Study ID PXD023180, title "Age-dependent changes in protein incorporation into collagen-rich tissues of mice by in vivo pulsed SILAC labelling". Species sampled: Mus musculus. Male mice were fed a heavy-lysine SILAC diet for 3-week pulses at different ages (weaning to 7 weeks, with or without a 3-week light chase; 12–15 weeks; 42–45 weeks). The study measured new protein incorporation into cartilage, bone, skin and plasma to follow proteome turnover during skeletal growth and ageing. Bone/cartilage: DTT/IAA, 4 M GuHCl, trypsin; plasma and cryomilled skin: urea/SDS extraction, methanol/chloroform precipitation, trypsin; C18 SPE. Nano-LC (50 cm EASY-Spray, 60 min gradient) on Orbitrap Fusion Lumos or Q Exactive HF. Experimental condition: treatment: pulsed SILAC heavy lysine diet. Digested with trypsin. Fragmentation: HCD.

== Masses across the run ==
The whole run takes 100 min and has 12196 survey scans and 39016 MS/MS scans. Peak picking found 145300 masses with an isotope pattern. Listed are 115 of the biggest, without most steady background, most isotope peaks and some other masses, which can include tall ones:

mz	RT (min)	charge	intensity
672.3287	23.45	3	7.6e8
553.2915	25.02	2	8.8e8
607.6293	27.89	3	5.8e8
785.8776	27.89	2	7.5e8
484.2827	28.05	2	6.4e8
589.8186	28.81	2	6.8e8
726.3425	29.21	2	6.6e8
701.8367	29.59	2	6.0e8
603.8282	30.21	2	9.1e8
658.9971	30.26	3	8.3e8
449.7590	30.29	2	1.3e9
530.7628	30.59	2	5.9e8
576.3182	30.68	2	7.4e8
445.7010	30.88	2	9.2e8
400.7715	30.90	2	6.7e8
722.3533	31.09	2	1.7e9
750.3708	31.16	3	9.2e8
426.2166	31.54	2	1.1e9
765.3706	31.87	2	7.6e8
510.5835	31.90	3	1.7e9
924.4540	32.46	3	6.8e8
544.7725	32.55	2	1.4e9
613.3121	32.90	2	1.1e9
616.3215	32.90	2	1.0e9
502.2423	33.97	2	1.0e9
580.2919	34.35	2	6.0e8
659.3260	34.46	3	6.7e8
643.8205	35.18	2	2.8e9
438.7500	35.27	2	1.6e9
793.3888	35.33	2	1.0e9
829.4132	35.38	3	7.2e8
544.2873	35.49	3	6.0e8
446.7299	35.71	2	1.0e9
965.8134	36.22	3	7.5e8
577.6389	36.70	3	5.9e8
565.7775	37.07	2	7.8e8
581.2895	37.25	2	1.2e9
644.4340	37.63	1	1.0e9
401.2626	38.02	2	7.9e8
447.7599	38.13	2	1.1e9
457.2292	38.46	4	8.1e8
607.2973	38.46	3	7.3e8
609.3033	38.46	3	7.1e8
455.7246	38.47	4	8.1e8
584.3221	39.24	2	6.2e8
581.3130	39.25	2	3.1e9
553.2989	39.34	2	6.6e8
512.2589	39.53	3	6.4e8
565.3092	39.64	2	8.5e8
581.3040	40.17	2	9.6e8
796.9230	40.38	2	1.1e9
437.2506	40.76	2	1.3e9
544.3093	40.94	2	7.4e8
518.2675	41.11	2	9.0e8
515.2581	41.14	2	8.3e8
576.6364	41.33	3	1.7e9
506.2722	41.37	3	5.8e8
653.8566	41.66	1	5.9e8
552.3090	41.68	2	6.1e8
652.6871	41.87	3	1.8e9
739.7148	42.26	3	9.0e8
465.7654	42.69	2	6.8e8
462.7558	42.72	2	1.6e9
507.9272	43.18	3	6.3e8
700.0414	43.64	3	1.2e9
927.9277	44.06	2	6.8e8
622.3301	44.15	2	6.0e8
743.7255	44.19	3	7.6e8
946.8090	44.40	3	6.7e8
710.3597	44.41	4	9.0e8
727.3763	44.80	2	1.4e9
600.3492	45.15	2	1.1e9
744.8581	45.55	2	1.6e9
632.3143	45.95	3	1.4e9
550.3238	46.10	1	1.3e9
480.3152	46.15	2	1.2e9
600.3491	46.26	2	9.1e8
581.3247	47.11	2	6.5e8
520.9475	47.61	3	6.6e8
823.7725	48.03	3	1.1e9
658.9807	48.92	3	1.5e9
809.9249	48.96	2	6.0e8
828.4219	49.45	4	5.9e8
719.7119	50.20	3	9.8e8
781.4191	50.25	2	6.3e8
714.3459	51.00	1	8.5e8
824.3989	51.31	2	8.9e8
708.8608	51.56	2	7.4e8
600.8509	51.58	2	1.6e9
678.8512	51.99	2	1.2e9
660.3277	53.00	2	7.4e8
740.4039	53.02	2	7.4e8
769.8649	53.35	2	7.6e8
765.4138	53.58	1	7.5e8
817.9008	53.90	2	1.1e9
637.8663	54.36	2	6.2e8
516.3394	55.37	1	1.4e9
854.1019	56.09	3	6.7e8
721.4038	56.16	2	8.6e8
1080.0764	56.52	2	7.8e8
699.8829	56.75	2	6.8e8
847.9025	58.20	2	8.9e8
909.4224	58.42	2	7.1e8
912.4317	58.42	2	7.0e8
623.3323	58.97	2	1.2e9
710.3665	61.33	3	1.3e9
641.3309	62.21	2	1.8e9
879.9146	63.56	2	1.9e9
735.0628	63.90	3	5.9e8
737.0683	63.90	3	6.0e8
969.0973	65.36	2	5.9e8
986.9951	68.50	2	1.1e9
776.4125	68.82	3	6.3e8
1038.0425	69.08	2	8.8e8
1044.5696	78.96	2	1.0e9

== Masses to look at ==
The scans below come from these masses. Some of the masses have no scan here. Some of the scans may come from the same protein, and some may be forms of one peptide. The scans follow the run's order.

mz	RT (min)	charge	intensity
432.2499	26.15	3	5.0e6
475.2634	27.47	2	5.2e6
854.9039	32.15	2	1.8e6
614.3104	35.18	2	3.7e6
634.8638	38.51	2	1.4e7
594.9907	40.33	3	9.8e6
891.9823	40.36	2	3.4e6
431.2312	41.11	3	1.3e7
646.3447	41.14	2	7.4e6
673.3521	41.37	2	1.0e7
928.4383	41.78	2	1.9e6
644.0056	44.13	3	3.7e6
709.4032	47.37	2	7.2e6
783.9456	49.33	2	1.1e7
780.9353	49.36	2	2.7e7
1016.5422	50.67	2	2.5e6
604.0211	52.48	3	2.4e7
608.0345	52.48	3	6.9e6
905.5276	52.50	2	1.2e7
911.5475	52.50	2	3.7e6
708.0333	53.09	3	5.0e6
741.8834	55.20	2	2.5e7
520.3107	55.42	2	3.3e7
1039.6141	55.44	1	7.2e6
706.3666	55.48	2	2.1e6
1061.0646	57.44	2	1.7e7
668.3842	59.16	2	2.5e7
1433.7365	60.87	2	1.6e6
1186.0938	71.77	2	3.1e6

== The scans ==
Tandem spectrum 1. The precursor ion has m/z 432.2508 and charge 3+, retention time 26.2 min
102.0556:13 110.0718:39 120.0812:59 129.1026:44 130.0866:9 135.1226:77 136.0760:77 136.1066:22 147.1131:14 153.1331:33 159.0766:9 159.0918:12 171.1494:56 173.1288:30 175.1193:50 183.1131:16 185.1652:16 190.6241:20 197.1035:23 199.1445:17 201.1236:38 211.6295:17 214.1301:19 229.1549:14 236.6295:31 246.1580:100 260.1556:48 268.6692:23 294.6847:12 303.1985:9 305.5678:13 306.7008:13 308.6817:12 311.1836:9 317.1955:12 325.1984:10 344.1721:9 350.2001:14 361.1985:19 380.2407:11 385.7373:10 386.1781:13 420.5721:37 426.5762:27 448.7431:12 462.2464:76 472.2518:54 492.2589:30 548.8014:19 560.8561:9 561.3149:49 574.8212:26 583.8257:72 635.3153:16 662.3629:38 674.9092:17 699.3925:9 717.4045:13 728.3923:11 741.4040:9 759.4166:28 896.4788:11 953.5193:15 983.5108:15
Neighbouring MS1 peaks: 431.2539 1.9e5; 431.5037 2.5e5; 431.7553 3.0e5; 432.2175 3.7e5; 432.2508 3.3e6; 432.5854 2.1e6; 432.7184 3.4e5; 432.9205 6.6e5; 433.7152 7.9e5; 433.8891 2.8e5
What it could be:
* KGRPPPTVTWR (prob. 0.99)
Source protein: Titin (Ttn, A2ASS6)
Matched peaks:
* 175.1193 = y1
* 361.1985 = y2
* 462.2464 = y3
* 561.3149 = y4
* 662.3629 = y5
* 759.4166 = y6
* 953.5193 = y8
* 583.8257 = y10^2
* 268.6692 = b5^2
* 317.1955 = b6^2
* 344.1721 = y2-NH3
* 741.4040 = y6-H2O
* 574.8212 = y10-H2O^2
* 325.1984 = b3-NH3
* 211.6295 = b4-NH3^2
* 260.1556 = b5-NH3^2
* 308.6817 = b6-NH3^2
* 717.4045 = b7-NH3
* 426.5762 = p-NH3^3
* 311.1836 = internal GRP
* 159.0918 = immonium W

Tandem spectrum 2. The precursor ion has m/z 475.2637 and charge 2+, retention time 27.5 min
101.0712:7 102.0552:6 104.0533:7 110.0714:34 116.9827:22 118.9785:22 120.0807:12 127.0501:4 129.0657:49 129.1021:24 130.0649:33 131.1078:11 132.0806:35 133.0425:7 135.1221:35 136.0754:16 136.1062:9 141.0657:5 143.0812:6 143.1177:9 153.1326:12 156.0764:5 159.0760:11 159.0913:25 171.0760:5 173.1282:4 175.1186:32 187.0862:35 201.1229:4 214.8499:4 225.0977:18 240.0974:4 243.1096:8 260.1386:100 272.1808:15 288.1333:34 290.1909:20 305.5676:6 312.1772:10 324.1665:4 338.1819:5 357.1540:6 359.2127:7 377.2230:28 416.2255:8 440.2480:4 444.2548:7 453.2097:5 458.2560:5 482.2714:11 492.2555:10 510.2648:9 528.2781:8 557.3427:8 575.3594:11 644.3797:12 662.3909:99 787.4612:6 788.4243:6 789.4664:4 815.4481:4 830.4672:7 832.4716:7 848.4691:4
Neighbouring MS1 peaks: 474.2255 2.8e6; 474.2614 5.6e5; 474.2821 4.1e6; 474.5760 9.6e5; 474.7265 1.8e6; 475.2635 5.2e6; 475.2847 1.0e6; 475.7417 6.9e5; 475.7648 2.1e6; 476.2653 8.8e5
What it could be:
* TWSVVSHK[+6.0201] (prob. 0.99)
Source protein: Titin (Ttn, A2ASS6)
Matched peaks:
* 153.1326 = y1
* 290.1909 = y2
* 377.2230 = y3
* 575.3594 = y5
* 662.3909 = y6
* 848.4691 = y7
* 288.1333 = b2
* 135.1221 = y1-H2O
* 136.1062 = y1-NH3
* 272.1808 = y2-H2O
* 359.2127 = y3-H2O
* 557.3427 = y5-H2O
* 644.3797 = y6-H2O
* 830.4672 = y7-H2O
* 416.2255 = y7-NH3^2
* 357.1540 = b3-H2O
* 260.1386 = a2
* 225.0977 = internal SH
* 324.1665 = internal VSH
* 110.0714 = immonium H
* 159.0913 = immonium W

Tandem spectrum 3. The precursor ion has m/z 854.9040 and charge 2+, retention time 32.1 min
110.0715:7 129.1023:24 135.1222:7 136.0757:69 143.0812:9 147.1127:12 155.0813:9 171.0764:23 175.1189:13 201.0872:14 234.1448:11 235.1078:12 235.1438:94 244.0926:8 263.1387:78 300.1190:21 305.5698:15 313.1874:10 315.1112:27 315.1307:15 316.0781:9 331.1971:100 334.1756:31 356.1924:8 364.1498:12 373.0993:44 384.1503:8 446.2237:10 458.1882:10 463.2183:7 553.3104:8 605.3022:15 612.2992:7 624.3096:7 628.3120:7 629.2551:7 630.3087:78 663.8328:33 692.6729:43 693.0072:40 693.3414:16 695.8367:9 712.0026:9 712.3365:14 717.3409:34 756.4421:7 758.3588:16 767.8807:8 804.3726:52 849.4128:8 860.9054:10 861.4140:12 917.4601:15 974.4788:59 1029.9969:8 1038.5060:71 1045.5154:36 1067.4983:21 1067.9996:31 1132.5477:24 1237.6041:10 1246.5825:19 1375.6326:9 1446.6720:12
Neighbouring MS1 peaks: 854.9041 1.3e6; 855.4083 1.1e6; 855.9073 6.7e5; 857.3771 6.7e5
What it could be:
* VYAENSAGLSSPSDPSK (prob. 0.99)
Source protein: Titin (Ttn, A2ASS6)
Matched peaks:
* 147.1127 = y1
* 234.1448 = y2
* 331.1971 = y3
* 446.2237 = y4
* 630.3087 = y6
* 717.3409 = y7
* 804.3726 = y8
* 917.4601 = y9
* 974.4788 = y10
* 1045.5154 = y11
* 1132.5477 = y12
* 1246.5825 = y13
* 1375.6326 = y14
* 1446.6720 = y15
* 263.1387 = b2
* 334.1756 = b3
* 463.2183 = b4
* 129.1023 = y1-H2O
* 313.1874 = y3-H2O
* 612.2992 = y6-H2O
* 235.1438 = a2
* 201.0872 = internal AE
* 235.1078 = internal YA
* 244.0926 = internal EN
* 300.1190 = internal PSD
* 315.1307 = internal AEN
* 364.1498 = internal YAE
* 136.0757 = immonium Y

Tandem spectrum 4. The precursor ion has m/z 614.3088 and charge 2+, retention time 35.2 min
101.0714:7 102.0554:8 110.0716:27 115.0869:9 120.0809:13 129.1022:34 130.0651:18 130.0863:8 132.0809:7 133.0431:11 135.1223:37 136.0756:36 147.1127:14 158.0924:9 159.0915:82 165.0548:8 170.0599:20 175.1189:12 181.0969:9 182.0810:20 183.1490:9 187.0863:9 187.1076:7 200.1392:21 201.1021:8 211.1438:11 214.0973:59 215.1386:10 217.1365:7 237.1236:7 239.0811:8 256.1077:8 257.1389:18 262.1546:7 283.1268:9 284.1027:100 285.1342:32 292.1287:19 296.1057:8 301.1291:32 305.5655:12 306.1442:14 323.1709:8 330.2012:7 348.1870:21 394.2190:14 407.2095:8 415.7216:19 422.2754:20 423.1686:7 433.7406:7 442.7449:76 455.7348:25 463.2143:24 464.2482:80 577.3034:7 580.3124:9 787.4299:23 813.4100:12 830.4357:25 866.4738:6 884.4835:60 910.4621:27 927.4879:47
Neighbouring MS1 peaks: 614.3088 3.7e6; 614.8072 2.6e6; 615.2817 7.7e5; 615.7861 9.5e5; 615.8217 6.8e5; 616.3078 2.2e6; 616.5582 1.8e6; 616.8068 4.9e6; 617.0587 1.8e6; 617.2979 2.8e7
What it could be:
* WNPPLR[+0.9840]DGGSK (prob. 0.90)
Source protein: Titin (Ttn, A2ASS6)
Matched peaks:
* 147.1127 = y1
* 348.1870 = y4
* 463.2143 = y5
* 830.4357 = y8
* 415.7216 = y8^2
* 927.4879 = y9
* 464.2482 = y9^2
* 301.1291 = b2
* 129.1022 = y1-H2O
* 130.0863 = y1-NH3
* 813.4100 = y8-NH3
* 407.2095 = y8-NH3^2
* 910.4621 = y9-NH3
* 455.7348 = y9-NH3^2
* 284.1027 = b2-NH3
* 580.3124 = internal PPLR[+0.9840]D
* 159.0915 = immonium W

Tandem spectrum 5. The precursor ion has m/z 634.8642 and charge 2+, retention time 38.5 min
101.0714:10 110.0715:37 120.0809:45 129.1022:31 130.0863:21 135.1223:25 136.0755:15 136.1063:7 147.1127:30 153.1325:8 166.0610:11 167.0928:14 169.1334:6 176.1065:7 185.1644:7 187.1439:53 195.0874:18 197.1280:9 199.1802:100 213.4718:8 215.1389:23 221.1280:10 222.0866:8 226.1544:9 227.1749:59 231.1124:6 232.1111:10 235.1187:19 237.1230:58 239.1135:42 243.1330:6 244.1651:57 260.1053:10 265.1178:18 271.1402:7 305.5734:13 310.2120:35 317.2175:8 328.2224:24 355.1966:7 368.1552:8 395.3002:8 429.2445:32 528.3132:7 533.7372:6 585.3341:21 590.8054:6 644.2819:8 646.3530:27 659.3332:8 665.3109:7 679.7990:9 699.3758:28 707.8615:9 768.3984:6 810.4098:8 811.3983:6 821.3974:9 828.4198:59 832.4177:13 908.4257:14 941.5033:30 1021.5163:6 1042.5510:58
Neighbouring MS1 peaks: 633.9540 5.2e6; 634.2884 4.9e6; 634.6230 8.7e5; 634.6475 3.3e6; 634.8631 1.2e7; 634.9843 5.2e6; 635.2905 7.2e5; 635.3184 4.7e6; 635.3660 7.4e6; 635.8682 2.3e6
What it could be:
* ILTIENGVGQPK (prob. 0.99)
Source protein: Titin (Ttn, A2ASS6)
Matched peaks:
* 147.1127 = y1
* 244.1651 = y2
* 429.2445 = y4
* 528.3132 = y5
* 585.3341 = y6
* 699.3758 = y7
* 828.4198 = y8
* 941.5033 = y9
* 1042.5510 = y10
* 227.1749 = b2
* 328.2224 = b3
* 129.1022 = y1-H2O
* 130.0863 = y1-NH3
* 226.1544 = y2-H2O
* 355.1966 = y3-NH3
* 810.4098 = y8-H2O
* 811.3983 = y8-NH3
* 310.2120 = b3-H2O
* 199.1802 = a2
* 187.1439 = internal LT-CO
* 197.1280 = internal LT-H2O
* 215.1389 = internal LT
* 243.1330 = internal IE
* 271.1402 = internal NGV
* 101.0714 = immonium Q

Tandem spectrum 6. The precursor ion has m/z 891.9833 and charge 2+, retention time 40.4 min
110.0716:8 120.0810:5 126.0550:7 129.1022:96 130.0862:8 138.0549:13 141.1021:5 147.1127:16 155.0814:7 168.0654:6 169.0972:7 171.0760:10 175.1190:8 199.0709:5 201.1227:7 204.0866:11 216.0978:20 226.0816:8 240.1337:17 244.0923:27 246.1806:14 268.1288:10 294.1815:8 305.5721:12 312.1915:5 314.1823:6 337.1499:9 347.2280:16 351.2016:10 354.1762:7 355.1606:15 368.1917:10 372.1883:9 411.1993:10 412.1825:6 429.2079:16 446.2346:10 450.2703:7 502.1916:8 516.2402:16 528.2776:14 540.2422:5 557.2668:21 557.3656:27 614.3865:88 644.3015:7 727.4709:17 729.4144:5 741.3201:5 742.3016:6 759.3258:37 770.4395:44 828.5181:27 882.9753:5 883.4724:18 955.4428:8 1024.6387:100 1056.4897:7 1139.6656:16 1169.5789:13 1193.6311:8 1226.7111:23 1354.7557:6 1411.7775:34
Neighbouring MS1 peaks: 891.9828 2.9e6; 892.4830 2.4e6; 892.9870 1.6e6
What it could be:
* NEKGQSDPVTIGPLTVK (prob. 0.99)
Source protein: Titin (Ttn, A2ASS6)
Matched peaks:
* 147.1127 = y1
* 246.1806 = y2
* 347.2280 = y3
* 557.3656 = y5
* 614.3865 = y6
* 727.4709 = y7
* 828.5181 = y8
* 1024.6387 = y10
* 1139.6656 = y11
* 1354.7557 = y13
* 1411.7775 = y14
* 770.4395 = y15^2
* 244.0923 = b2
* 372.1883 = b3
* 429.2079 = b4
* 557.2668 = b5
* 644.3015 = b6
* 759.3258 = b7
* 955.4428 = b9
* 1056.4897 = b10
* 1169.5789 = b11
* 129.1022 = y1-H2O
* 130.0862 = y1-NH3
* 226.0816 = b2-H2O
* 354.1762 = b3-H2O
* 355.1606 = b3-NH3
* 411.1993 = b4-H2O
* 412.1825 = b4-NH3
* 540.2422 = b5-NH3
* 741.3201 = b7-H2O
* 742.3016 = b7-NH3
* 216.0978 = a2
* 882.9753 = p-H2O^2
* 883.4724 = p-NH3^2
* 155.0814 = internal GP
* 201.1227 = internal VT
* 294.1815 = internal PLT-H2O
* 312.1915 = internal PLT
* 314.1823 = internal KGQ

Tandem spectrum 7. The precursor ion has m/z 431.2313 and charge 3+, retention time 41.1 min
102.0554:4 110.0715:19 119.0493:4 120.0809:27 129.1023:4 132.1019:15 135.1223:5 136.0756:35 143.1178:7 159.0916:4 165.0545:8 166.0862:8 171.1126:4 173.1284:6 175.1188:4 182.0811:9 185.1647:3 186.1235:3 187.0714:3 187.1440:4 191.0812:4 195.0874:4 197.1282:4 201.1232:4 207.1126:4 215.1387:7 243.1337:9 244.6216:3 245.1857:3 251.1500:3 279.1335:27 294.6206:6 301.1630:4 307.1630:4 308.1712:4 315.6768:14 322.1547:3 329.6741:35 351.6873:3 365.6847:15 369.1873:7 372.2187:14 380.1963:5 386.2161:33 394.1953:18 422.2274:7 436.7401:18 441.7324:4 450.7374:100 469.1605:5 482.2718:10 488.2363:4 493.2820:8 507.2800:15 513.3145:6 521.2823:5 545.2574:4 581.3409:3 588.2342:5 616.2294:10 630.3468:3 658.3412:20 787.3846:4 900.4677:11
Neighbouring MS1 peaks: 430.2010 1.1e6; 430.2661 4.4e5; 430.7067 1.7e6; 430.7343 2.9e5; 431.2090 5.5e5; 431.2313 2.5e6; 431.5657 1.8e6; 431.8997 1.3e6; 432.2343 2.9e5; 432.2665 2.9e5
What it could be:
* IGHNVHLELPY (prob. 0.99)
Source protein: Titin (Ttn, A2ASS6)
Matched peaks:
* 182.0811 = y1
* 279.1335 = y2
* 171.1126 = b2
* 308.1712 = b3
* 521.2823 = b5
* 658.3412 = b6
* 329.6741 = b6^2
* 386.2161 = b7^2
* 900.4677 = b8
* 450.7374 = b8^2
* 507.2800 = b9^2
* 441.7324 = b8-H2O^2
* 143.1178 = a2
* 630.3468 = a6
* 195.0874 = internal GH
* 215.1387 = internal LE-CO
* 243.1337 = internal LE
* 251.1500 = internal HL
* 488.2363 = internal HNVH
* 102.0554 = immonium E
* 110.0715 = immonium H
* 136.0756 = immonium Y

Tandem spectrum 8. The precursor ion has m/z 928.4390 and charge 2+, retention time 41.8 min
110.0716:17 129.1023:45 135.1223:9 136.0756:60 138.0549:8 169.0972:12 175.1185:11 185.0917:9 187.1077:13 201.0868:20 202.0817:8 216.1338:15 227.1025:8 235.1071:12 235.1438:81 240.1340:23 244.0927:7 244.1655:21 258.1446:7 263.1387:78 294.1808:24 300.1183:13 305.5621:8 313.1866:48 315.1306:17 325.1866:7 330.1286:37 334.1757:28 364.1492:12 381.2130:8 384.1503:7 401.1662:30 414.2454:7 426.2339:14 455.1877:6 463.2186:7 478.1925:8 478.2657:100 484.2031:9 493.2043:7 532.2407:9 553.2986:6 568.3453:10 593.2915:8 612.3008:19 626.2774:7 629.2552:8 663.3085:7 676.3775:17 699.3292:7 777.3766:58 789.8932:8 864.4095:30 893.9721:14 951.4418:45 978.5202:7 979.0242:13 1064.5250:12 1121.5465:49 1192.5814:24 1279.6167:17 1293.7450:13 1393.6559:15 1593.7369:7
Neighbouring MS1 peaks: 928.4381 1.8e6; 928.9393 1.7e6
Compared with scan 3, the neutral mass is about 147.07 Da heavier. Shared peaks include that scan's b2, b3 and b4. Moved by the same mass: that scan's y1 to 294.1808 (y2 here), y2 to 381.2130 (y3 here), y3 to 478.2657 (y4 here), y4 to 593.2915 (y5 here), y6 to 777.3766 (y7 here).
What it could be:
* VYAENSAGLSSPSDPSKF (prob. 0.99)
Source protein: Titin (Ttn, A2ASS6)
Matched peaks:
* 294.1808 = y2
* 381.2130 = y3
* 478.2657 = y4
* 593.2915 = y5
* 777.3766 = y7
* 864.4095 = y8
* 951.4418 = y9
* 1064.5250 = y10
* 1121.5465 = y11
* 1192.5814 = y12
* 1279.6167 = y13
* 1393.6559 = y14
* 1593.7369 = y16
* 263.1387 = b2
* 334.1757 = b3
* 463.2186 = b4
* 235.1438 = a2
* 185.0917 = internal SP
* 201.0868 = internal AE
* 202.0817 = internal NS
* 216.1338 = internal SK
* 235.1071 = internal YA
* 240.1340 = internal GLS-H2O
* 244.0927 = internal EN
* 258.1446 = internal GLS
* 300.1183 = internal PSD
* 313.1866 = internal PSK
* 315.1306 = internal AEN
* 364.1492 = internal YAE
* 478.1925 = internal YAEN
* 484.2031 = internal PSDPS
* 612.3008 = internal PSDPSK
* 136.0756 = immonium Y

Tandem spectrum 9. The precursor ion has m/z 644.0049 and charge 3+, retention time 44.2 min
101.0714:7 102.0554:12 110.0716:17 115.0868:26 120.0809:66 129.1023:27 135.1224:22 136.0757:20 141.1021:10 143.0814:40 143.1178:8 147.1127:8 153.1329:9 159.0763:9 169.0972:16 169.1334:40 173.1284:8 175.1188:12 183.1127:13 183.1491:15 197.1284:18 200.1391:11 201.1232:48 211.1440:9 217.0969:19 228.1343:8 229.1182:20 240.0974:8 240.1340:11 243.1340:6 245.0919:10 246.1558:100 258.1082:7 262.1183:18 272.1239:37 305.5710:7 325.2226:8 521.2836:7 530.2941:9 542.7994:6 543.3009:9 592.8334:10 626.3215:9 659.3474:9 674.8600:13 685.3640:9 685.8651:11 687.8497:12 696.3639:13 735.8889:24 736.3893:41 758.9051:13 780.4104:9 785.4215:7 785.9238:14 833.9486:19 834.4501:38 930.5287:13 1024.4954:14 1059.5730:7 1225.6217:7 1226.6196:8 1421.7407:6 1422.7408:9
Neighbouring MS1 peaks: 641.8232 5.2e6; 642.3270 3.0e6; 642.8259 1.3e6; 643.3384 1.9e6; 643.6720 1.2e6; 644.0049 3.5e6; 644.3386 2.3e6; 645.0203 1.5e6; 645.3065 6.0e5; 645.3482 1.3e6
What it could be:
* AAEVPAPIR[+0.9840]DLSMKDSTK (prob. 0.35)
Source protein: Titin (Ttn, A2ASS6), if the peptide is right
Matched peaks:
* 147.1127 = y1
* 1024.4954 = y9
* 696.3639 = y12^2
* 780.4104 = y14^2
* 143.0814 = b2
* 272.1239 = b3
* 129.1023 = y1-H2O
* 217.0969 = y4-NH3^2
* 687.8497 = y12-NH3^2
* 115.0868 = a2
* 102.0554 = immonium E

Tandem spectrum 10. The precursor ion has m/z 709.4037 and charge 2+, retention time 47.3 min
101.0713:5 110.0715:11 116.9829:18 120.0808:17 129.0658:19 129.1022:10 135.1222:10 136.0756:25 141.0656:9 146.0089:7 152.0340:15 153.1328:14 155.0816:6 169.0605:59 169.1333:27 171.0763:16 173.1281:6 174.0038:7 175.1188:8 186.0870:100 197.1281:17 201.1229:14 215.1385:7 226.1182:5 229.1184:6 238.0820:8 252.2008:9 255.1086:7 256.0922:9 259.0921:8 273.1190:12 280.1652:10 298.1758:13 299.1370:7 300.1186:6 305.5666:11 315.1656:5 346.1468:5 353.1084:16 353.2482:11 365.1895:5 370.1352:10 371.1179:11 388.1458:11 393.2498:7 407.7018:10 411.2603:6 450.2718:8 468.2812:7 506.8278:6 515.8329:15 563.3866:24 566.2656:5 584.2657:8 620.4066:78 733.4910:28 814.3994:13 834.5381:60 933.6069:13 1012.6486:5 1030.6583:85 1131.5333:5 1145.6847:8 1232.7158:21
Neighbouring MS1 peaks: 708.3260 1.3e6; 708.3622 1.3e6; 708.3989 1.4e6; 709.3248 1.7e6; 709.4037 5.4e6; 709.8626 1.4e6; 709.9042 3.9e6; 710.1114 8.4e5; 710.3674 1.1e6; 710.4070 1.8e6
What it could be:
* GQSDPVTIGPLTVK[+6.0201] (prob. 0.99)
Source protein: Titin (Ttn, A2ASS6)
Matched peaks:
* 153.1328 = y1
* 252.2008 = y2
* 353.2482 = y3
* 563.3866 = y5
* 620.4066 = y6
* 733.4910 = y7
* 834.5381 = y8
* 933.6069 = y9
* 1030.6583 = y10
* 515.8329 = y10^2
* 1145.6847 = y11
* 1232.7158 = y12
* 186.0870 = b2
* 273.1190 = b3
* 388.1458 = b4
* 584.2657 = b6
* 135.1222 = y1-H2O
* 1012.6486 = y10-H2O
* 506.8278 = y10-H2O^2
* 169.0605 = b2-NH3
* 255.1086 = b3-H2O
* 256.0922 = b3-NH3
* 370.1352 = b4-H2O
* 371.1179 = b4-NH3
* 155.0816 = internal GP
* 169.1333 = internal PV-CO
* 173.1281 = internal VT-CO
* 197.1281 = internal PV
* 201.1229 = internal VT
* 215.1385 = internal TI
* 280.1652 = internal PVT-H2O
* 298.1758 = internal PVT
* 300.1186 = internal SDP
* 411.2603 = internal PVTI
* 468.2812 = internal PVTIG
* 101.0713 = immonium Q

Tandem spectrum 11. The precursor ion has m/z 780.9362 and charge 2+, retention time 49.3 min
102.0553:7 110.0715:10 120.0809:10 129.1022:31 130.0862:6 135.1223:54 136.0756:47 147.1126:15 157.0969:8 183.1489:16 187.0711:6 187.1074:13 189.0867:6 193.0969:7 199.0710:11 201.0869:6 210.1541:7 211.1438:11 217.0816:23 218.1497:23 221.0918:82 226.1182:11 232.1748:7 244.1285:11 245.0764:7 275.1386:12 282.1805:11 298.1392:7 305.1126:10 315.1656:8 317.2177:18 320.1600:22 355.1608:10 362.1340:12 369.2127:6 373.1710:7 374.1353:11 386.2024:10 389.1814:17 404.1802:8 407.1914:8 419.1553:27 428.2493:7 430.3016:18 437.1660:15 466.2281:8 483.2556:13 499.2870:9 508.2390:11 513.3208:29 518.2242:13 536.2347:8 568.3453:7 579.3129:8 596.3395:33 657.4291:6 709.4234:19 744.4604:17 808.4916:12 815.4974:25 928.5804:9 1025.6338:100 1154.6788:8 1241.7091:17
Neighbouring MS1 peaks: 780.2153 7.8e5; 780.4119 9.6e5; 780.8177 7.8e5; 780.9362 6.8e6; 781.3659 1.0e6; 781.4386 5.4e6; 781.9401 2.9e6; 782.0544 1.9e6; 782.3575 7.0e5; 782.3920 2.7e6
What it could be:
* YGVSEPLASNIIVAK (prob. 0.99)
Source protein: Titin (Ttn, A2ASS6)
Matched peaks:
* 147.1126 = y1
* 218.1497 = y2
* 317.2177 = y3
* 430.3016 = y4
* 657.4291 = y6
* 744.4604 = y7
* 815.4974 = y8
* 928.5804 = y9
* 1025.6338 = y10
* 513.3208 = y10^2
* 1154.6788 = y11
* 1241.7091 = y12
* 221.0918 = b2
* 320.1600 = b3
* 407.1914 = b4
* 536.2347 = b5
* 129.1022 = y1-H2O
* 130.0862 = y1-NH3
* 389.1814 = b4-H2O
* 518.2242 = b5-H2O
* 193.0969 = a2
* 508.2390 = a5
* 157.0969 = internal GV
* 183.1489 = internal PL-CO
* 187.1074 = internal VS
* 189.0867 = internal SE-CO
* 199.0710 = internal SE-H2O
* 211.1438 = internal PL
* 217.0816 = internal SE
* 226.1182 = internal GVS-H2O
* 244.1285 = internal GVS
* 282.1805 = internal PLA
* 315.1656 = internal SNI
* 369.2127 = internal PLAS
* 373.1710 = internal GVSE
* 386.2024 = internal LASN
* 428.2493 = internal SNII
* 483.2556 = internal PLASN
* 596.3395 = internal PLASNI
* 102.0553 = immonium E
* 136.0756 = immonium Y

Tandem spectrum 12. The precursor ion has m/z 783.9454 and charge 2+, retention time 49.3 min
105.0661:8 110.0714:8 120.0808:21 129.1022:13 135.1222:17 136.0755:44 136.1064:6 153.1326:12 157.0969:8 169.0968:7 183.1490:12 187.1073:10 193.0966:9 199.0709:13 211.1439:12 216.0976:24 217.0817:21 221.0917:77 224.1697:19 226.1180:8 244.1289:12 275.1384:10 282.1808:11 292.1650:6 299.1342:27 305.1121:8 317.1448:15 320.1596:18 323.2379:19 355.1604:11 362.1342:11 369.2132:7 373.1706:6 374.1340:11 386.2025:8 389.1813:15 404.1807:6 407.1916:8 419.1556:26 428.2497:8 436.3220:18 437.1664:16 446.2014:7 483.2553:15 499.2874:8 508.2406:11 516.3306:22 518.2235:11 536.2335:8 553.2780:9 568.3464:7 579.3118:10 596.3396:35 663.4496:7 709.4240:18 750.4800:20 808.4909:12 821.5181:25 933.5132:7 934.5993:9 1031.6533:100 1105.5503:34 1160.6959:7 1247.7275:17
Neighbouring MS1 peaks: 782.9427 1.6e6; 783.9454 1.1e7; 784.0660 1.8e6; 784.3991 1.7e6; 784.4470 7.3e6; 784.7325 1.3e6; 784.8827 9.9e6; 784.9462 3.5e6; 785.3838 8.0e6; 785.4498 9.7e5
Compared with scan 11, this peptide measures about 6.02 Da heavier. Recurring here: that scan's b2, b3, b4 and b5. Moved by the same mass: scan 11's y1 to 153.1326, y2 to 224.1697, y3 to 323.2379, y4 to 436.3220, y6 to 663.4496.
What it could be:
* YGVSEPLASNIIVAK[+6.0201] (prob. 0.99)
Source protein: Titin (Ttn, A2ASS6)
Matched peaks:
* 153.1326 = y1
* 224.1697 = y2
* 323.2379 = y3
* 436.3220 = y4
* 663.4496 = y6
* 750.4800 = y7
* 821.5181 = y8
* 934.5993 = y9
* 1031.6533 = y10
* 516.3306 = y10^2
* 1160.6959 = y11
* 1247.7275 = y12
* 221.0917 = b2
* 320.1596 = b3
* 407.1916 = b4
* 536.2335 = b5
* 135.1222 = y1-H2O
* 136.1064 = y1-NH3
* 389.1813 = b4-H2O
* 518.2235 = b5-H2O
* 193.0966 = a2
* 292.1650 = a3
* 508.2406 = a5
* 129.1022 = internal GV-CO
* 157.0969 = internal GV
* 169.0968 = internal VS-H2O
* 183.1490 = internal PL-CO
* 187.1073 = internal VS
* 199.0709 = internal SE-H2O
* 211.1439 = internal PL
* 217.0817 = internal SE
* 226.1180 = internal GVS-H2O
* 244.1289 = internal GVS
* 282.1808 = internal PLA
* 369.2132 = internal PLAS
* 373.1706 = internal GVSE
* 386.2025 = internal LASN
* 428.2497 = internal SNII
* 483.2553 = internal PLASN
* 596.3396 = internal PLASNI
* 136.0755 = immonium Y

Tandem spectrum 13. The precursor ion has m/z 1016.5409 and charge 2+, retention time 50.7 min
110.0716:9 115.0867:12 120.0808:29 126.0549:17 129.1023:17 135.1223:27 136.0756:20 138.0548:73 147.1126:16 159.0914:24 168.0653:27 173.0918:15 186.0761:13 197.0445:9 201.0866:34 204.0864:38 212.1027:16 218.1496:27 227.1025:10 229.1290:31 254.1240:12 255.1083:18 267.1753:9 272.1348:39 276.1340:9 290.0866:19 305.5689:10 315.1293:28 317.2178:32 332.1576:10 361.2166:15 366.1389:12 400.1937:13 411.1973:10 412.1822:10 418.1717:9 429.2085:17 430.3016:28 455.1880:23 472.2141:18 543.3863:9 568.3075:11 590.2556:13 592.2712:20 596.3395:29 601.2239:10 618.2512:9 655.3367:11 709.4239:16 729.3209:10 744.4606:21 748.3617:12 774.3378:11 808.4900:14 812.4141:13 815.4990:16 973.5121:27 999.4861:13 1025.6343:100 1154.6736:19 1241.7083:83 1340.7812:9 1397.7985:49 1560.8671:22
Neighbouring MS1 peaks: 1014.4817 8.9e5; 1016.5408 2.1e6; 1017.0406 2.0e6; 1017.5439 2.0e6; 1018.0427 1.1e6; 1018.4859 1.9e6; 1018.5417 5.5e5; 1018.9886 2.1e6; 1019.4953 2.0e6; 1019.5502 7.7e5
Against scan 11, this peptide measures about 471.21 Da heavier. Shared peaks include that scan's y2, y3, y4, y7, y8, y10, y11 and y12.
What it could be:
* AEN[+0.9840]RYGVSEPLASNIIVAK (prob. 0.90)
Source protein: Titin (Ttn, A2ASS6)
Matched peaks:
* 147.1126 = y1
* 218.1496 = y2
* 317.2178 = y3
* 430.3016 = y4
* 543.3863 = y5
* 744.4606 = y7
* 815.4990 = y8
* 1025.6343 = y10
* 1154.6736 = y11
* 1241.7083 = y12
* 1340.7812 = y13
* 1397.7985 = y14
* 1560.8671 = y15
* 201.0866 = b2
* 472.2141 = b4
* 129.1023 = y1-H2O
* 455.1880 = b4-NH3
* 618.2512 = b5-NH3
* 774.3378 = b7-NH3
* 173.0918 = a2
* 227.1025 = internal EP
* 272.1348 = internal N[+0.9840]R
* 596.3395 = internal PLASNI
* 136.0756 = immonium Y

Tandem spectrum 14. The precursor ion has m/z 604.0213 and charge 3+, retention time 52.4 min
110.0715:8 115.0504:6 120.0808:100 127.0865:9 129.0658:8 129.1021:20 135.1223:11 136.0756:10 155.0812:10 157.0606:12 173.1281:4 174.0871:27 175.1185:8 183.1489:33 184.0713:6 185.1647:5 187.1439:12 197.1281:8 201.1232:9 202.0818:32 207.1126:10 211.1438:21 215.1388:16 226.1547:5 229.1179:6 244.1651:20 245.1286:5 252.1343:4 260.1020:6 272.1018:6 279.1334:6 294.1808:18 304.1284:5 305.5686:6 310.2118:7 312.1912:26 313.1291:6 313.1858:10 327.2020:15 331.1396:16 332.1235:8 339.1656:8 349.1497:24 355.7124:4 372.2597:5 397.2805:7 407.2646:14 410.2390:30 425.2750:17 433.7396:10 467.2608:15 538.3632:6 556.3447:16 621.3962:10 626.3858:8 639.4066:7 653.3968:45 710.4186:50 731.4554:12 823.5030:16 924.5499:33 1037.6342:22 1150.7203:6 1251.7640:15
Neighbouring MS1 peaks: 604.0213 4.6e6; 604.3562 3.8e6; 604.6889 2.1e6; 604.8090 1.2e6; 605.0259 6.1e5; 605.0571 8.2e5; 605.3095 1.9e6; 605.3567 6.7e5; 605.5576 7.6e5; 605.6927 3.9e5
What it could be:
* NSFPITIITLGPPSKPK (prob. 0.99)
Source protein: Titin (Ttn, A2ASS6)
Matched peaks:
* 244.1651 = y2
* 372.2597 = y3
* 556.3447 = y5
* 653.3968 = y6
* 327.2020 = y6^2
* 710.4186 = y7
* 355.7124 = y7^2
* 823.5030 = y8
* 924.5499 = y9
* 1037.6342 = y10
* 1150.7203 = y11
* 1251.7640 = y12
* 626.3858 = y12^2
* 731.4554 = y14^2
* 202.0818 = b2
* 349.1497 = b3
* 129.1021 = y1-H2O
* 226.1547 = y2-H2O
* 184.0713 = b2-H2O
* 331.1396 = b3-H2O
* 332.1235 = b3-NH3
* 174.0871 = a2
* 127.0865 = internal GP-CO
* 155.0812 = internal GP
* 183.1489 = internal PI-CO
* 187.1439 = internal IT-CO
* 197.1281 = internal IT-H2O
* 211.1438 = internal PI
* 215.1388 = internal IT
* 245.1286 = internal FP
* 252.1343 = internal GPP
* 294.1808 = internal PIT-H2O
* 312.1912 = internal PIT
* 313.1858 = internal PSK
* 339.1656 = internal GPPS
* 410.2390 = internal PPSK
* 425.2750 = internal PITI
* 639.4066 = internal PITIIT
* 120.0808 = immonium F

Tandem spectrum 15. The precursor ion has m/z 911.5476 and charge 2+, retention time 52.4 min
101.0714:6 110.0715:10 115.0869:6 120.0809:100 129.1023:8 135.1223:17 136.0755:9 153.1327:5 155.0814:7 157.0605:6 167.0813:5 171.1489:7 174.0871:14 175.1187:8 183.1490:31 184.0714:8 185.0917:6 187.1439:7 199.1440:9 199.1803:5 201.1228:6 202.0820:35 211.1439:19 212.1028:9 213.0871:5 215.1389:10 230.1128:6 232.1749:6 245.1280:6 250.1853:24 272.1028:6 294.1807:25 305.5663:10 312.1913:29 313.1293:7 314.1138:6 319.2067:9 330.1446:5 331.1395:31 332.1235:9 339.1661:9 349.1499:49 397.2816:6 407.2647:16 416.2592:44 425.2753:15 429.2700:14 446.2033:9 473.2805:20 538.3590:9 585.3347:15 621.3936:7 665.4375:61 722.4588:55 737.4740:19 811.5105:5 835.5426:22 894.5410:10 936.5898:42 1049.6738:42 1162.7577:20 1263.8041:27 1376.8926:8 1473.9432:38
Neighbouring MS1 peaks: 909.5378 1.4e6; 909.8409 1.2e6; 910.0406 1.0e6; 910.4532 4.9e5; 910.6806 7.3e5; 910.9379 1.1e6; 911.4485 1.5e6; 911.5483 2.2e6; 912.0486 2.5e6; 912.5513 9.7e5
Relative to scan 14, the neutral mass is about 12.04 Da heavier. The peaks in common include scan 14's b2 and b3. Shifted by that mass: scan 14's y6 to 665.4375, y7 to 722.4588, y8 to 835.5426, y9 to 936.5898, y10 to 1049.6738.
What it could be:
* NSFPITIITLGPPSK[+6.0201]PK[+6.0201] (prob. 0.99)
Source protein: Titin (Ttn, A2ASS6)
Matched peaks:
* 153.1327 = y1
* 250.1853 = y2
* 665.4375 = y6
* 722.4588 = y7
* 835.5426 = y8
* 936.5898 = y9
* 1049.6738 = y10
* 1162.7577 = y11
* 1263.8041 = y12
* 1376.8926 = y13
* 1473.9432 = y14
* 737.4740 = y14^2
* 202.0820 = b2
* 349.1499 = b3
* 446.2033 = b4
* 135.1223 = y1-H2O
* 232.1749 = y2-H2O
* 184.0714 = b2-H2O
* 331.1395 = b3-H2O
* 332.1235 = b3-NH3
* 174.0871 = a2
* 155.0814 = internal GP
* 167.0813 = internal PS-H2O
* 183.1490 = internal PI-CO
* 185.0917 = internal PS
* 187.1439 = internal IT-CO
* 211.1439 = internal PI
* 215.1389 = internal IT
* 245.1280 = internal FP
* 294.1807 = internal PIT-H2O
* 312.1913 = internal PIT
* 319.2067 = internal PSK[+6.0201]
* 339.1661 = internal GPPS
* 416.2592 = internal PPSK[+6.0201]
* 425.2753 = internal PITI
* 429.2700 = internal TIIT
* 538.3590 = internal PITII
* 120.0809 = immonium F

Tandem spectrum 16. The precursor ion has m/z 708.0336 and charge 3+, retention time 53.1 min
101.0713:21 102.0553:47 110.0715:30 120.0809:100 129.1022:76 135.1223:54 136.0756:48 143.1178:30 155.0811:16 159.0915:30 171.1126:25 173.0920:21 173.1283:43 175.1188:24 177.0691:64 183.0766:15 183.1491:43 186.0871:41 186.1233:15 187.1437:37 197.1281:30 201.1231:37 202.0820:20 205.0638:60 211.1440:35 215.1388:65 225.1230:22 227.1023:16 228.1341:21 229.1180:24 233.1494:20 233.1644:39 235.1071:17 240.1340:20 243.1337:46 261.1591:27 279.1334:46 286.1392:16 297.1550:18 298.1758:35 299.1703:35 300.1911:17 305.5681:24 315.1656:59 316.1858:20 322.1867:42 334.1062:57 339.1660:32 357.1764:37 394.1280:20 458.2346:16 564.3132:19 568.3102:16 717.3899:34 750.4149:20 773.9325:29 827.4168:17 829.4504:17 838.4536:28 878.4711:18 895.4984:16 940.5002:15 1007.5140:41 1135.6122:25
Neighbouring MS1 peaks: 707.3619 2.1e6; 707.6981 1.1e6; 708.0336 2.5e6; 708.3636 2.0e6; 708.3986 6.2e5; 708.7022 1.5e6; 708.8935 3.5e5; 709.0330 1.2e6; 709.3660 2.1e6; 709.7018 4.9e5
What it could be:
* TCEIEIGQLKEQSVLEFR (prob. 0.99)
Source protein: Titin (Ttn, A2ASS6)
Matched peaks:
* 175.1188 = y1
* 322.1867 = y2
* 564.3132 = y4
* 750.4149 = y6
* 878.4711 = y7
* 1007.5140 = y8
* 1135.6122 = y9
* 568.3102 = y9^2
* 717.3899 = y12^2
* 773.9325 = y13^2
* 838.4536 = y14^2
* 205.0638 = b2
* 334.1062 = b3
* 829.4504 = y14-H2O^2
* 177.0691 = a2
* 297.1550 = internal QSV-H2O
* 299.1703 = internal IGQ
* 300.1911 = internal SVL
* 315.1656 = internal QSV
* 101.0713 = immonium Q
* 102.0553 = immonium E
* 120.0809 = immonium F

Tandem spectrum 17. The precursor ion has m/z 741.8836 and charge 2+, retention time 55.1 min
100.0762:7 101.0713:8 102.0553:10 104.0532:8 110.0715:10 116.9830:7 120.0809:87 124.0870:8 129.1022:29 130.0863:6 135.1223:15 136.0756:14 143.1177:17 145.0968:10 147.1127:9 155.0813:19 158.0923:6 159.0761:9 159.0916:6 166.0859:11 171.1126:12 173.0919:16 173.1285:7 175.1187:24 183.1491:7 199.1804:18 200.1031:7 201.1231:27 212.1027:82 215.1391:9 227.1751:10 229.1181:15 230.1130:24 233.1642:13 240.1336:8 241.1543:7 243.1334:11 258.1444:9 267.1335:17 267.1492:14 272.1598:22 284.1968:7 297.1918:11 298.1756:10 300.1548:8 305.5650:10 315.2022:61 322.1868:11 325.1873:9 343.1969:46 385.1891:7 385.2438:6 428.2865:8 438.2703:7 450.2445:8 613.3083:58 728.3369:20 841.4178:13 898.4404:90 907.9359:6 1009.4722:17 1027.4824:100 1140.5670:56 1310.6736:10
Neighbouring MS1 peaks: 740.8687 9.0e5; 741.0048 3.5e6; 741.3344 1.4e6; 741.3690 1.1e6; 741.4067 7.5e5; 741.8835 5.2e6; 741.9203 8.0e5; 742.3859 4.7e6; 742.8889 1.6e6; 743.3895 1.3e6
What it could be:
* ATGLIEGLDYQFR (prob. 0.99)
Source protein: Titin (Ttn, A2ASS6)
Matched peaks:
* 175.1187 = y1
* 322.1868 = y2
* 450.2445 = y3
* 613.3083 = y4
* 728.3369 = y5
* 841.4178 = y6
* 898.4404 = y7
* 1027.4824 = y8
* 1140.5670 = y9
* 1310.6736 = y11
* 173.0919 = b2
* 230.1130 = b3
* 343.1969 = b4
* 158.0923 = y1-NH3
* 1009.4722 = y8-H2O
* 155.0813 = b2-H2O
* 212.1027 = b3-H2O
* 325.1873 = b4-H2O
* 438.2703 = b5-H2O
* 145.0968 = a2
* 315.2022 = a4
* 143.1177 = internal GL-CO
* 159.0761 = internal TG
* 171.1126 = internal GL
* 199.1804 = internal LI-CO
* 201.1231 = internal LD-CO
* 215.1391 = internal IE-CO
* 227.1751 = internal LI
* 229.1181 = internal LD
* 243.1334 = internal IE
* 272.1598 = internal TGL
* 284.1968 = internal GLI
* 300.1548 = internal IEG
* 385.2438 = internal TGLI
* 101.0713 = immonium Q
* 102.0553 = immonium E
* 120.0809 = immonium F
* 136.0756 = immonium Y

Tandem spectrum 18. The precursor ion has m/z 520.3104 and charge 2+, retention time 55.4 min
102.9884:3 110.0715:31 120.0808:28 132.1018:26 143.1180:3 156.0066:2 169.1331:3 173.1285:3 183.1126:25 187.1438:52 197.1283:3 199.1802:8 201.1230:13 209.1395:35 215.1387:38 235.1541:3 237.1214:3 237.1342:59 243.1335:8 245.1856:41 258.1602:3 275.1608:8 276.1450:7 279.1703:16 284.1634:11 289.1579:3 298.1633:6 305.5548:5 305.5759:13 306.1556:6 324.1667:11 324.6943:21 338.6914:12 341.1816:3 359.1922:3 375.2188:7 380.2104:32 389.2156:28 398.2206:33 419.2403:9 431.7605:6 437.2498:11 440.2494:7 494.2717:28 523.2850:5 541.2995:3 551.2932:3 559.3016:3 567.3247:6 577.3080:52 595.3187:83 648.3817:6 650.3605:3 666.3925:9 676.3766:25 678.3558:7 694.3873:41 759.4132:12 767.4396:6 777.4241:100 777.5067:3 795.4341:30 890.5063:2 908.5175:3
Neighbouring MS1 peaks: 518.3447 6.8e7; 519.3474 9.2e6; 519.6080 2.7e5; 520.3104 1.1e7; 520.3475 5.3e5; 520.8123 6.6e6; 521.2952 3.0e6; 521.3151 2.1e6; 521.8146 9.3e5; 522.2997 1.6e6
What it could be:
* HVSLGTVTLL (prob. 0.99)
Source protein: Titin (Ttn, A2ASS6)
Matched peaks:
* 132.1018 = y1
* 245.1856 = y2
* 237.1342 = b2
* 324.1667 = b3
* 437.2498 = b4
* 494.2717 = b5
* 595.3187 = b6
* 298.1633 = b6^2
* 694.3873 = b7
* 795.4341 = b8
* 398.2206 = b8^2
* 908.5175 = b9
* 306.1556 = b3-H2O
* 419.2403 = b4-H2O
* 577.3080 = b6-H2O
* 289.1579 = b6-H2O^2
* 676.3766 = b7-H2O
* 338.6914 = b7-H2O^2
* 777.4241 = b8-H2O
* 389.2156 = b8-H2O^2
* 890.5063 = b9-H2O
* 209.1395 = a2
* 567.3247 = a6
* 666.3925 = a7
* 767.4396 = a8
* 173.1285 = internal SL-CO
* 183.1126 = internal SL-H2O
* 187.1438 = internal TL-CO
* 197.1283 = internal TL-H2O
* 201.1230 = internal SL
* 215.1387 = internal TL
* 359.1922 = internal SLGT
* 110.0715 = immonium H

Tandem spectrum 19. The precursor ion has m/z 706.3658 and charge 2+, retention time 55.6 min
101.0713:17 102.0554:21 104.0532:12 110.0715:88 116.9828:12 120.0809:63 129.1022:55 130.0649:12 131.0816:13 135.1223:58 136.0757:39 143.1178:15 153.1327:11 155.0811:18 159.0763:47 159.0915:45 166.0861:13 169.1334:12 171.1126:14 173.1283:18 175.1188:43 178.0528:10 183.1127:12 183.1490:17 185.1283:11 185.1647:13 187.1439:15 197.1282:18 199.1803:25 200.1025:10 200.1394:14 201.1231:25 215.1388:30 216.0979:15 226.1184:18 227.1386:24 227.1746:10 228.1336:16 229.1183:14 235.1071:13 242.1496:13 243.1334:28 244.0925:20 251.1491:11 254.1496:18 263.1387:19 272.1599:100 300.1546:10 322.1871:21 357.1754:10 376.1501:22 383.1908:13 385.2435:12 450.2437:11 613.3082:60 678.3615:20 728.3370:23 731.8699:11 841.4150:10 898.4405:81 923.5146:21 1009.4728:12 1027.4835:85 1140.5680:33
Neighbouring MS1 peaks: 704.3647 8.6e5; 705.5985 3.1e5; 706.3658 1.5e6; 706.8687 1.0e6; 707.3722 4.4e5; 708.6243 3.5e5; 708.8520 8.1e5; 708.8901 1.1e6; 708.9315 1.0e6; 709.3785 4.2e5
Relative to scan 17, the neutral mass is about 71.04 Da lighter. Recurring here: that scan's y2, y3, y4, y5, y6, y7, y8 and y9. Shifted by that mass: that scan's b3 to 159.0763 (b2 here), b4 to 272.1599 (b3 here).
What it could be:
* TGLIEGLDYQFR (prob. 0.99)
Source protein: Titin (Ttn, A2ASS6)
Matched peaks:
* 175.1188 = y1
* 322.1871 = y2
* 450.2437 = y3
* 613.3082 = y4
* 728.3370 = y5
* 841.4150 = y6
* 898.4405 = y7
* 1027.4835 = y8
* 1140.5680 = y9
* 159.0763 = b2
* 272.1599 = b3
* 385.2435 = b4
* 1009.4728 = y8-H2O
* 254.1496 = b3-H2O
* 131.0816 = a2
* 143.1178 = internal GL-CO
* 171.1126 = internal GL
* 199.1803 = internal LI-CO
* 201.1231 = internal LD-CO
* 215.1388 = internal IE-CO
* 227.1746 = internal LI
* 229.1183 = internal LD
* 243.1334 = internal IE
* 300.1546 = internal IEG
* 101.0713 = immonium Q
* 102.0554 = immonium E
* 120.0809 = immonium F
* 136.0757 = immonium Y

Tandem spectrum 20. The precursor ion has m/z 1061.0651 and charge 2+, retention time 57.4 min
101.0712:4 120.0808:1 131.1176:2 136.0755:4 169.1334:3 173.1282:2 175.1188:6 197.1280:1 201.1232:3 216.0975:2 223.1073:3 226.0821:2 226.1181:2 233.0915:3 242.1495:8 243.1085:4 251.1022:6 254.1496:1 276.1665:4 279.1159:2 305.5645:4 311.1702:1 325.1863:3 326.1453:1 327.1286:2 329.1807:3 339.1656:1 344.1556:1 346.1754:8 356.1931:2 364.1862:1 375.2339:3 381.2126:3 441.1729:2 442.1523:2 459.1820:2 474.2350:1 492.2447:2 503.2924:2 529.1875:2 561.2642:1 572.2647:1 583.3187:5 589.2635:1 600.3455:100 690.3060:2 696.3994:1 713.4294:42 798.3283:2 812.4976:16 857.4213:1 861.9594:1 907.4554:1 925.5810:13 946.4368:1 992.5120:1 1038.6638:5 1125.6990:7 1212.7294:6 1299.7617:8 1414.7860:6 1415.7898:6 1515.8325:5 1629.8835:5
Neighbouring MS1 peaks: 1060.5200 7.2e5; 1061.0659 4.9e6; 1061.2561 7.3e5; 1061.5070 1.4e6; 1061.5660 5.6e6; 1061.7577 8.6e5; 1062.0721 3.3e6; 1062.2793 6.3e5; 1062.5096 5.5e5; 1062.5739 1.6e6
What it could be:
* YSIQNTDSSSLLVIPQVTR (prob. 0.99)
Source protein: Titin (Ttn, A2ASS6)
Matched peaks:
* 175.1188 = y1
* 276.1665 = y2
* 375.2339 = y3
* 503.2924 = y4
* 600.3455 = y5
* 713.4294 = y6
* 812.4976 = y7
* 925.5810 = y8
* 1038.6638 = y9
* 1125.6990 = y10
* 1212.7294 = y11
* 1299.7617 = y12
* 1414.7860 = y13
* 1515.8325 = y14
* 1629.8835 = y15
* 251.1022 = b2
* 364.1862 = b3
* 492.2447 = b4
* 583.3187 = y5-NH3
* 696.3994 = y6-NH3
* 233.0915 = b2-H2O
* 346.1754 = b3-H2O
* 474.2350 = b4-H2O
* 589.2635 = b5-NH3
* 690.3060 = b6-NH3
* 223.1073 = a2
* 173.1282 = internal SI-CO
* 201.1232 = internal SI
* 216.0975 = internal NT
* 226.1181 = internal PQ
* 242.1495 = internal IQ
* 243.1085 = internal QN
* 311.1702 = internal SIQ-H2O
* 325.1863 = internal PQV
* 326.1453 = internal QNT-H2O
* 329.1807 = internal SIQ
* 344.1556 = internal QNT
* 356.1931 = internal IQN
* 459.1820 = internal QNTD
* 101.0712 = immonium Q
* 136.0755 = immonium Y
* 1415.7898 = y13 iso1

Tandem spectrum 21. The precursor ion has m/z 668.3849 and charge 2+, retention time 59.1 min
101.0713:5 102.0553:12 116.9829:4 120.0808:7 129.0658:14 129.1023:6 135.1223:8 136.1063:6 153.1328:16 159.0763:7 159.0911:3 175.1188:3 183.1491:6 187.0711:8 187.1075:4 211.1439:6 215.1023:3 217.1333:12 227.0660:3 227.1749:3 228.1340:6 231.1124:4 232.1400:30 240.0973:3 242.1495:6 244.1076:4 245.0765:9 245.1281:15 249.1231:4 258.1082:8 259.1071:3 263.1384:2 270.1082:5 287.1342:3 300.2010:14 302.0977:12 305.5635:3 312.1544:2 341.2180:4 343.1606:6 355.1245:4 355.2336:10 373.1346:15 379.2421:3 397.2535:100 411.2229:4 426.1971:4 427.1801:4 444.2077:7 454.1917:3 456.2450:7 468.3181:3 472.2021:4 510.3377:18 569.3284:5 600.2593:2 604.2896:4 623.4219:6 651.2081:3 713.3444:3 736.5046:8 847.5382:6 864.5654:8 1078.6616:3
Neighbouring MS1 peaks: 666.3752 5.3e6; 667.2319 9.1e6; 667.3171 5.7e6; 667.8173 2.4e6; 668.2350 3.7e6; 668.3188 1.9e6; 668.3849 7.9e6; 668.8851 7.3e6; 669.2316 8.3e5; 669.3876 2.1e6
What it could be:
* AGEDVQLLIPFK[+6.0201] (prob. 0.99)
Source protein: Titin (Ttn, A2ASS6)
Matched peaks:
* 153.1328 = y1
* 300.2010 = y2
* 397.2535 = y3
* 510.3377 = y4
* 623.4219 = y5
* 736.5046 = y6
* 864.5654 = y7
* 1078.6616 = y9
* 129.0658 = b2
* 258.1082 = b3
* 373.1346 = b4
* 472.2021 = b5
* 600.2593 = b6
* 713.3444 = b7
* 135.1223 = y1-H2O
* 136.1063 = y1-NH3
* 379.2421 = y3-H2O
* 847.5382 = y7-NH3
* 240.0973 = b3-H2O
* 355.1245 = b4-H2O
* 454.1917 = b5-H2O
* 101.0713 = a2
* 444.2077 = a5
* 159.0763 = internal GE-CO
* 183.1491 = internal IP-CO
* 187.0711 = internal GE
* 187.1075 = internal DV-CO
* 211.1439 = internal IP
* 215.1023 = internal DV
* 217.1333 = internal PF-CO
* 227.0660 = internal ED-H2O
* 227.1749 = internal LL
* 228.1340 = internal VQ
* 242.1495 = internal QL
* 245.0765 = internal ED
* 245.1281 = internal PF
* 302.0977 = internal GED
* 341.2180 = internal VQL
* 343.1606 = internal DVQ
* 355.2336 = internal QLL
* 456.2450 = internal DVQL
* 468.3181 = internal QLLI
* 102.0553 = immonium E
* 120.0808 = immonium F

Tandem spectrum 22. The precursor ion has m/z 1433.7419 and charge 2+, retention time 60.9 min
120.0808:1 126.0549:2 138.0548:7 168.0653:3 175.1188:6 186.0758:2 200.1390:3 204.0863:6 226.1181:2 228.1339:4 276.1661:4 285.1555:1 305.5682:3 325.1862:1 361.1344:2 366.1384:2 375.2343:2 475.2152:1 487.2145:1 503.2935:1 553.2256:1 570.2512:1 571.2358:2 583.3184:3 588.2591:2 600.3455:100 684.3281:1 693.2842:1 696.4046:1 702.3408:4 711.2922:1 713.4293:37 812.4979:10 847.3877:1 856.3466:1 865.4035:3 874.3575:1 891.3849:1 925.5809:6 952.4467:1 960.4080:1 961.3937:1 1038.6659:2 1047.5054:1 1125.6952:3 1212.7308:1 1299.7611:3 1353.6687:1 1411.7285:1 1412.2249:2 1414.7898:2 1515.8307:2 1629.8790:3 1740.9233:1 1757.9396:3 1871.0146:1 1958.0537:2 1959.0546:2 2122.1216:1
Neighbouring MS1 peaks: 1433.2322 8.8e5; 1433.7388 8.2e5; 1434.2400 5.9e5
What it could be:
* NLGSDTRYSIQNTDSSSLLVIPQVTR at M+2 (prob. 0.99)
Source protein: Titin (Ttn, A2ASS6)
Matched peaks:
* 175.1188 = y1
* 276.1661 = y2
* 375.2343 = y3
* 503.2935 = y4
* 600.3455 = y5
* 713.4293 = y6
* 812.4979 = y7
* 925.5809 = y8
* 1038.6659 = y9
* 1125.6952 = y10
* 1212.7308 = y11
* 1299.7611 = y12
* 1414.7898 = y13
* 1515.8307 = y14
* 1629.8790 = y15
* 1757.9396 = y16
* 1871.0146 = y17
* 1958.0537 = y18
* 228.1339 = b2
* 285.1555 = b3
* 487.2145 = b5
* 588.2591 = b6
* 583.3184 = y5-NH3
* 696.4046 = y6-NH3
* 1740.9233 = y16-NH3
* 570.2512 = b6-H2O
* 571.2358 = b6-NH3
* 200.1390 = a2
* 226.1181 = internal PQ
* 325.1862 = internal PQV
* 361.1344 = internal GSDT
* 1959.0546 = y18 iso1

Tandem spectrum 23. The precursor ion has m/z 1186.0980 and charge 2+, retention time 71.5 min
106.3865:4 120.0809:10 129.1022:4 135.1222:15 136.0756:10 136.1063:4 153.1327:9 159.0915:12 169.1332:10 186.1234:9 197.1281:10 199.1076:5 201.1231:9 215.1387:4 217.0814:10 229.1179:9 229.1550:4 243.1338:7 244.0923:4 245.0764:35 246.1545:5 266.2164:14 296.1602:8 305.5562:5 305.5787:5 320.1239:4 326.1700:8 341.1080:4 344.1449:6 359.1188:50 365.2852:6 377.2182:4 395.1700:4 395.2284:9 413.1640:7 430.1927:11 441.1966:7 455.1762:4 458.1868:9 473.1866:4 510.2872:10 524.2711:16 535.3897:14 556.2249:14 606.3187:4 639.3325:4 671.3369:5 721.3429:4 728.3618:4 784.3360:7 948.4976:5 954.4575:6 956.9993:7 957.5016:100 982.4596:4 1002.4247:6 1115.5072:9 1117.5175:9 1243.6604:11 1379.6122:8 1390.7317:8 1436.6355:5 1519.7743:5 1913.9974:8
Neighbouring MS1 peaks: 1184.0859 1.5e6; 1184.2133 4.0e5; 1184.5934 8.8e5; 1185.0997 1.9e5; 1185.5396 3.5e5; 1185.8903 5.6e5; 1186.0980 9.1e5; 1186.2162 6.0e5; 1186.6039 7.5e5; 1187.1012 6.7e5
What it could be:
* DENVPPTVEFGPEYFDGLVIK[+6.0201] (prob. 0.99)
Source protein: Titin (Ttn, A2ASS6)
Matched peaks:
* 153.1327 = y1
* 266.2164 = y2
* 365.2852 = y3
* 535.3897 = y5
* 1243.6604 = y11
* 1390.7317 = y12
* 1519.7743 = y13
* 1913.9974 = y17
* 957.5016 = y17^2
* 245.0764 = b2
* 359.1188 = b3
* 458.1868 = b4
* 135.1222 = y1-H2O
* 136.1063 = y1-NH3
* 948.4976 = y17-H2O^2
* 341.1080 = b3-H2O
* 217.0814 = a2
* 430.1927 = a4
* 169.1332 = internal VP-CO
* 197.1281 = internal VP
* 199.1076 = internal PT
* 201.1231 = internal TV
* 229.1179 = internal VE
* 244.0923 = internal EN
* 296.1602 = internal PPT
* 320.1239 = internal FDG
* 395.2284 = internal VPPT
* 524.2711 = internal PPTVE
* 671.3369 = internal PPTVEF
* 120.0809 = immonium F
* 136.0756 = immonium Y

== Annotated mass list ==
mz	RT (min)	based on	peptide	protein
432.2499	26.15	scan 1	KGRPPPTVTWR	Ttn
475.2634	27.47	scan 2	TWSVVSHK[+6.0201]	Ttn
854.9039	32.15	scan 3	VYAENSAGLSSPSDPSK	Ttn
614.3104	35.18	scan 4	WNPPLR[+0.9840]DGGSK	Ttn
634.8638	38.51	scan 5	ILTIENGVGQPK	Ttn
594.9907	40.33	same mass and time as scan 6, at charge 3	NEKGQSDPVTIGPLTVK	Ttn
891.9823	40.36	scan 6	NEKGQSDPVTIGPLTVK	Ttn
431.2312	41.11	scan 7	IGHNVHLELPY	Ttn
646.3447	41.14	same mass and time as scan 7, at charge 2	IGHNVHLELPY	Ttn
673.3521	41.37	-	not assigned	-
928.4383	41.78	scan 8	VYAENSAGLSSPSDPSKF	Ttn
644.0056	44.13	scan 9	AAEVPAPIR[+0.9840]DLSMKDSTK (only a guess)	Ttn, if the peptide is right
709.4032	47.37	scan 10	GQSDPVTIGPLTVK[+6.0201]	Ttn
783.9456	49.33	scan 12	YGVSEPLASNIIVAK[+6.0201]	Ttn
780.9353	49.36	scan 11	YGVSEPLASNIIVAK	Ttn
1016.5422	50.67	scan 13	AEN[+0.9840]RYGVSEPLASNIIVAK	Ttn
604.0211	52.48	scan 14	NSFPITIITLGPPSKPK	Ttn
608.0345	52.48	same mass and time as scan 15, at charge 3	NSFPITIITLGPPSK[+6.0201]PK[+6.0201]	Ttn
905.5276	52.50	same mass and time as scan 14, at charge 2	NSFPITIITLGPPSKPK	Ttn
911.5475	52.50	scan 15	NSFPITIITLGPPSK[+6.0201]PK[+6.0201]	Ttn
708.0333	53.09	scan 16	TCEIEIGQLKEQSVLEFR	Ttn
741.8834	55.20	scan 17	ATGLIEGLDYQFR	Ttn
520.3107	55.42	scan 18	HVSLGTVTLL	Ttn
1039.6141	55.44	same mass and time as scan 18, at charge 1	HVSLGTVTLL	Ttn
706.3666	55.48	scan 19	TGLIEGLDYQFR	Ttn
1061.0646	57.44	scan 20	YSIQNTDSSSLLVIPQVTR	Ttn
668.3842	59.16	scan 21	AGEDVQLLIPFK[+6.0201]	Ttn
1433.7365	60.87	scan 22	NLGSDTRYSIQNTDSSSLLVIPQVTR at M+2	Ttn
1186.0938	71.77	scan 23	DENVPPTVEFGPEYFDGLVIK[+6.0201]	Ttn

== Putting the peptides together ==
- Scans 1, 2, 3, 4, 5, 6, 7, 8, 10, 11, 12, 13, 14, 15, 16, 17, 18, 19, 20, 21, 22 and 23: 20 peptides of Titin (Ttn, A2ASS6). These scans cover residues 29074-29095, 29100-29125, 29132-29143, 29165-29174, 29200-29207, 29306-29323, 29328-29344, 29366-29376, 29434-29450, 29522-29540, 29607-29637, 29664-29674 and 29740-29760 of its 35213 residues. Scan 9 may belong here too.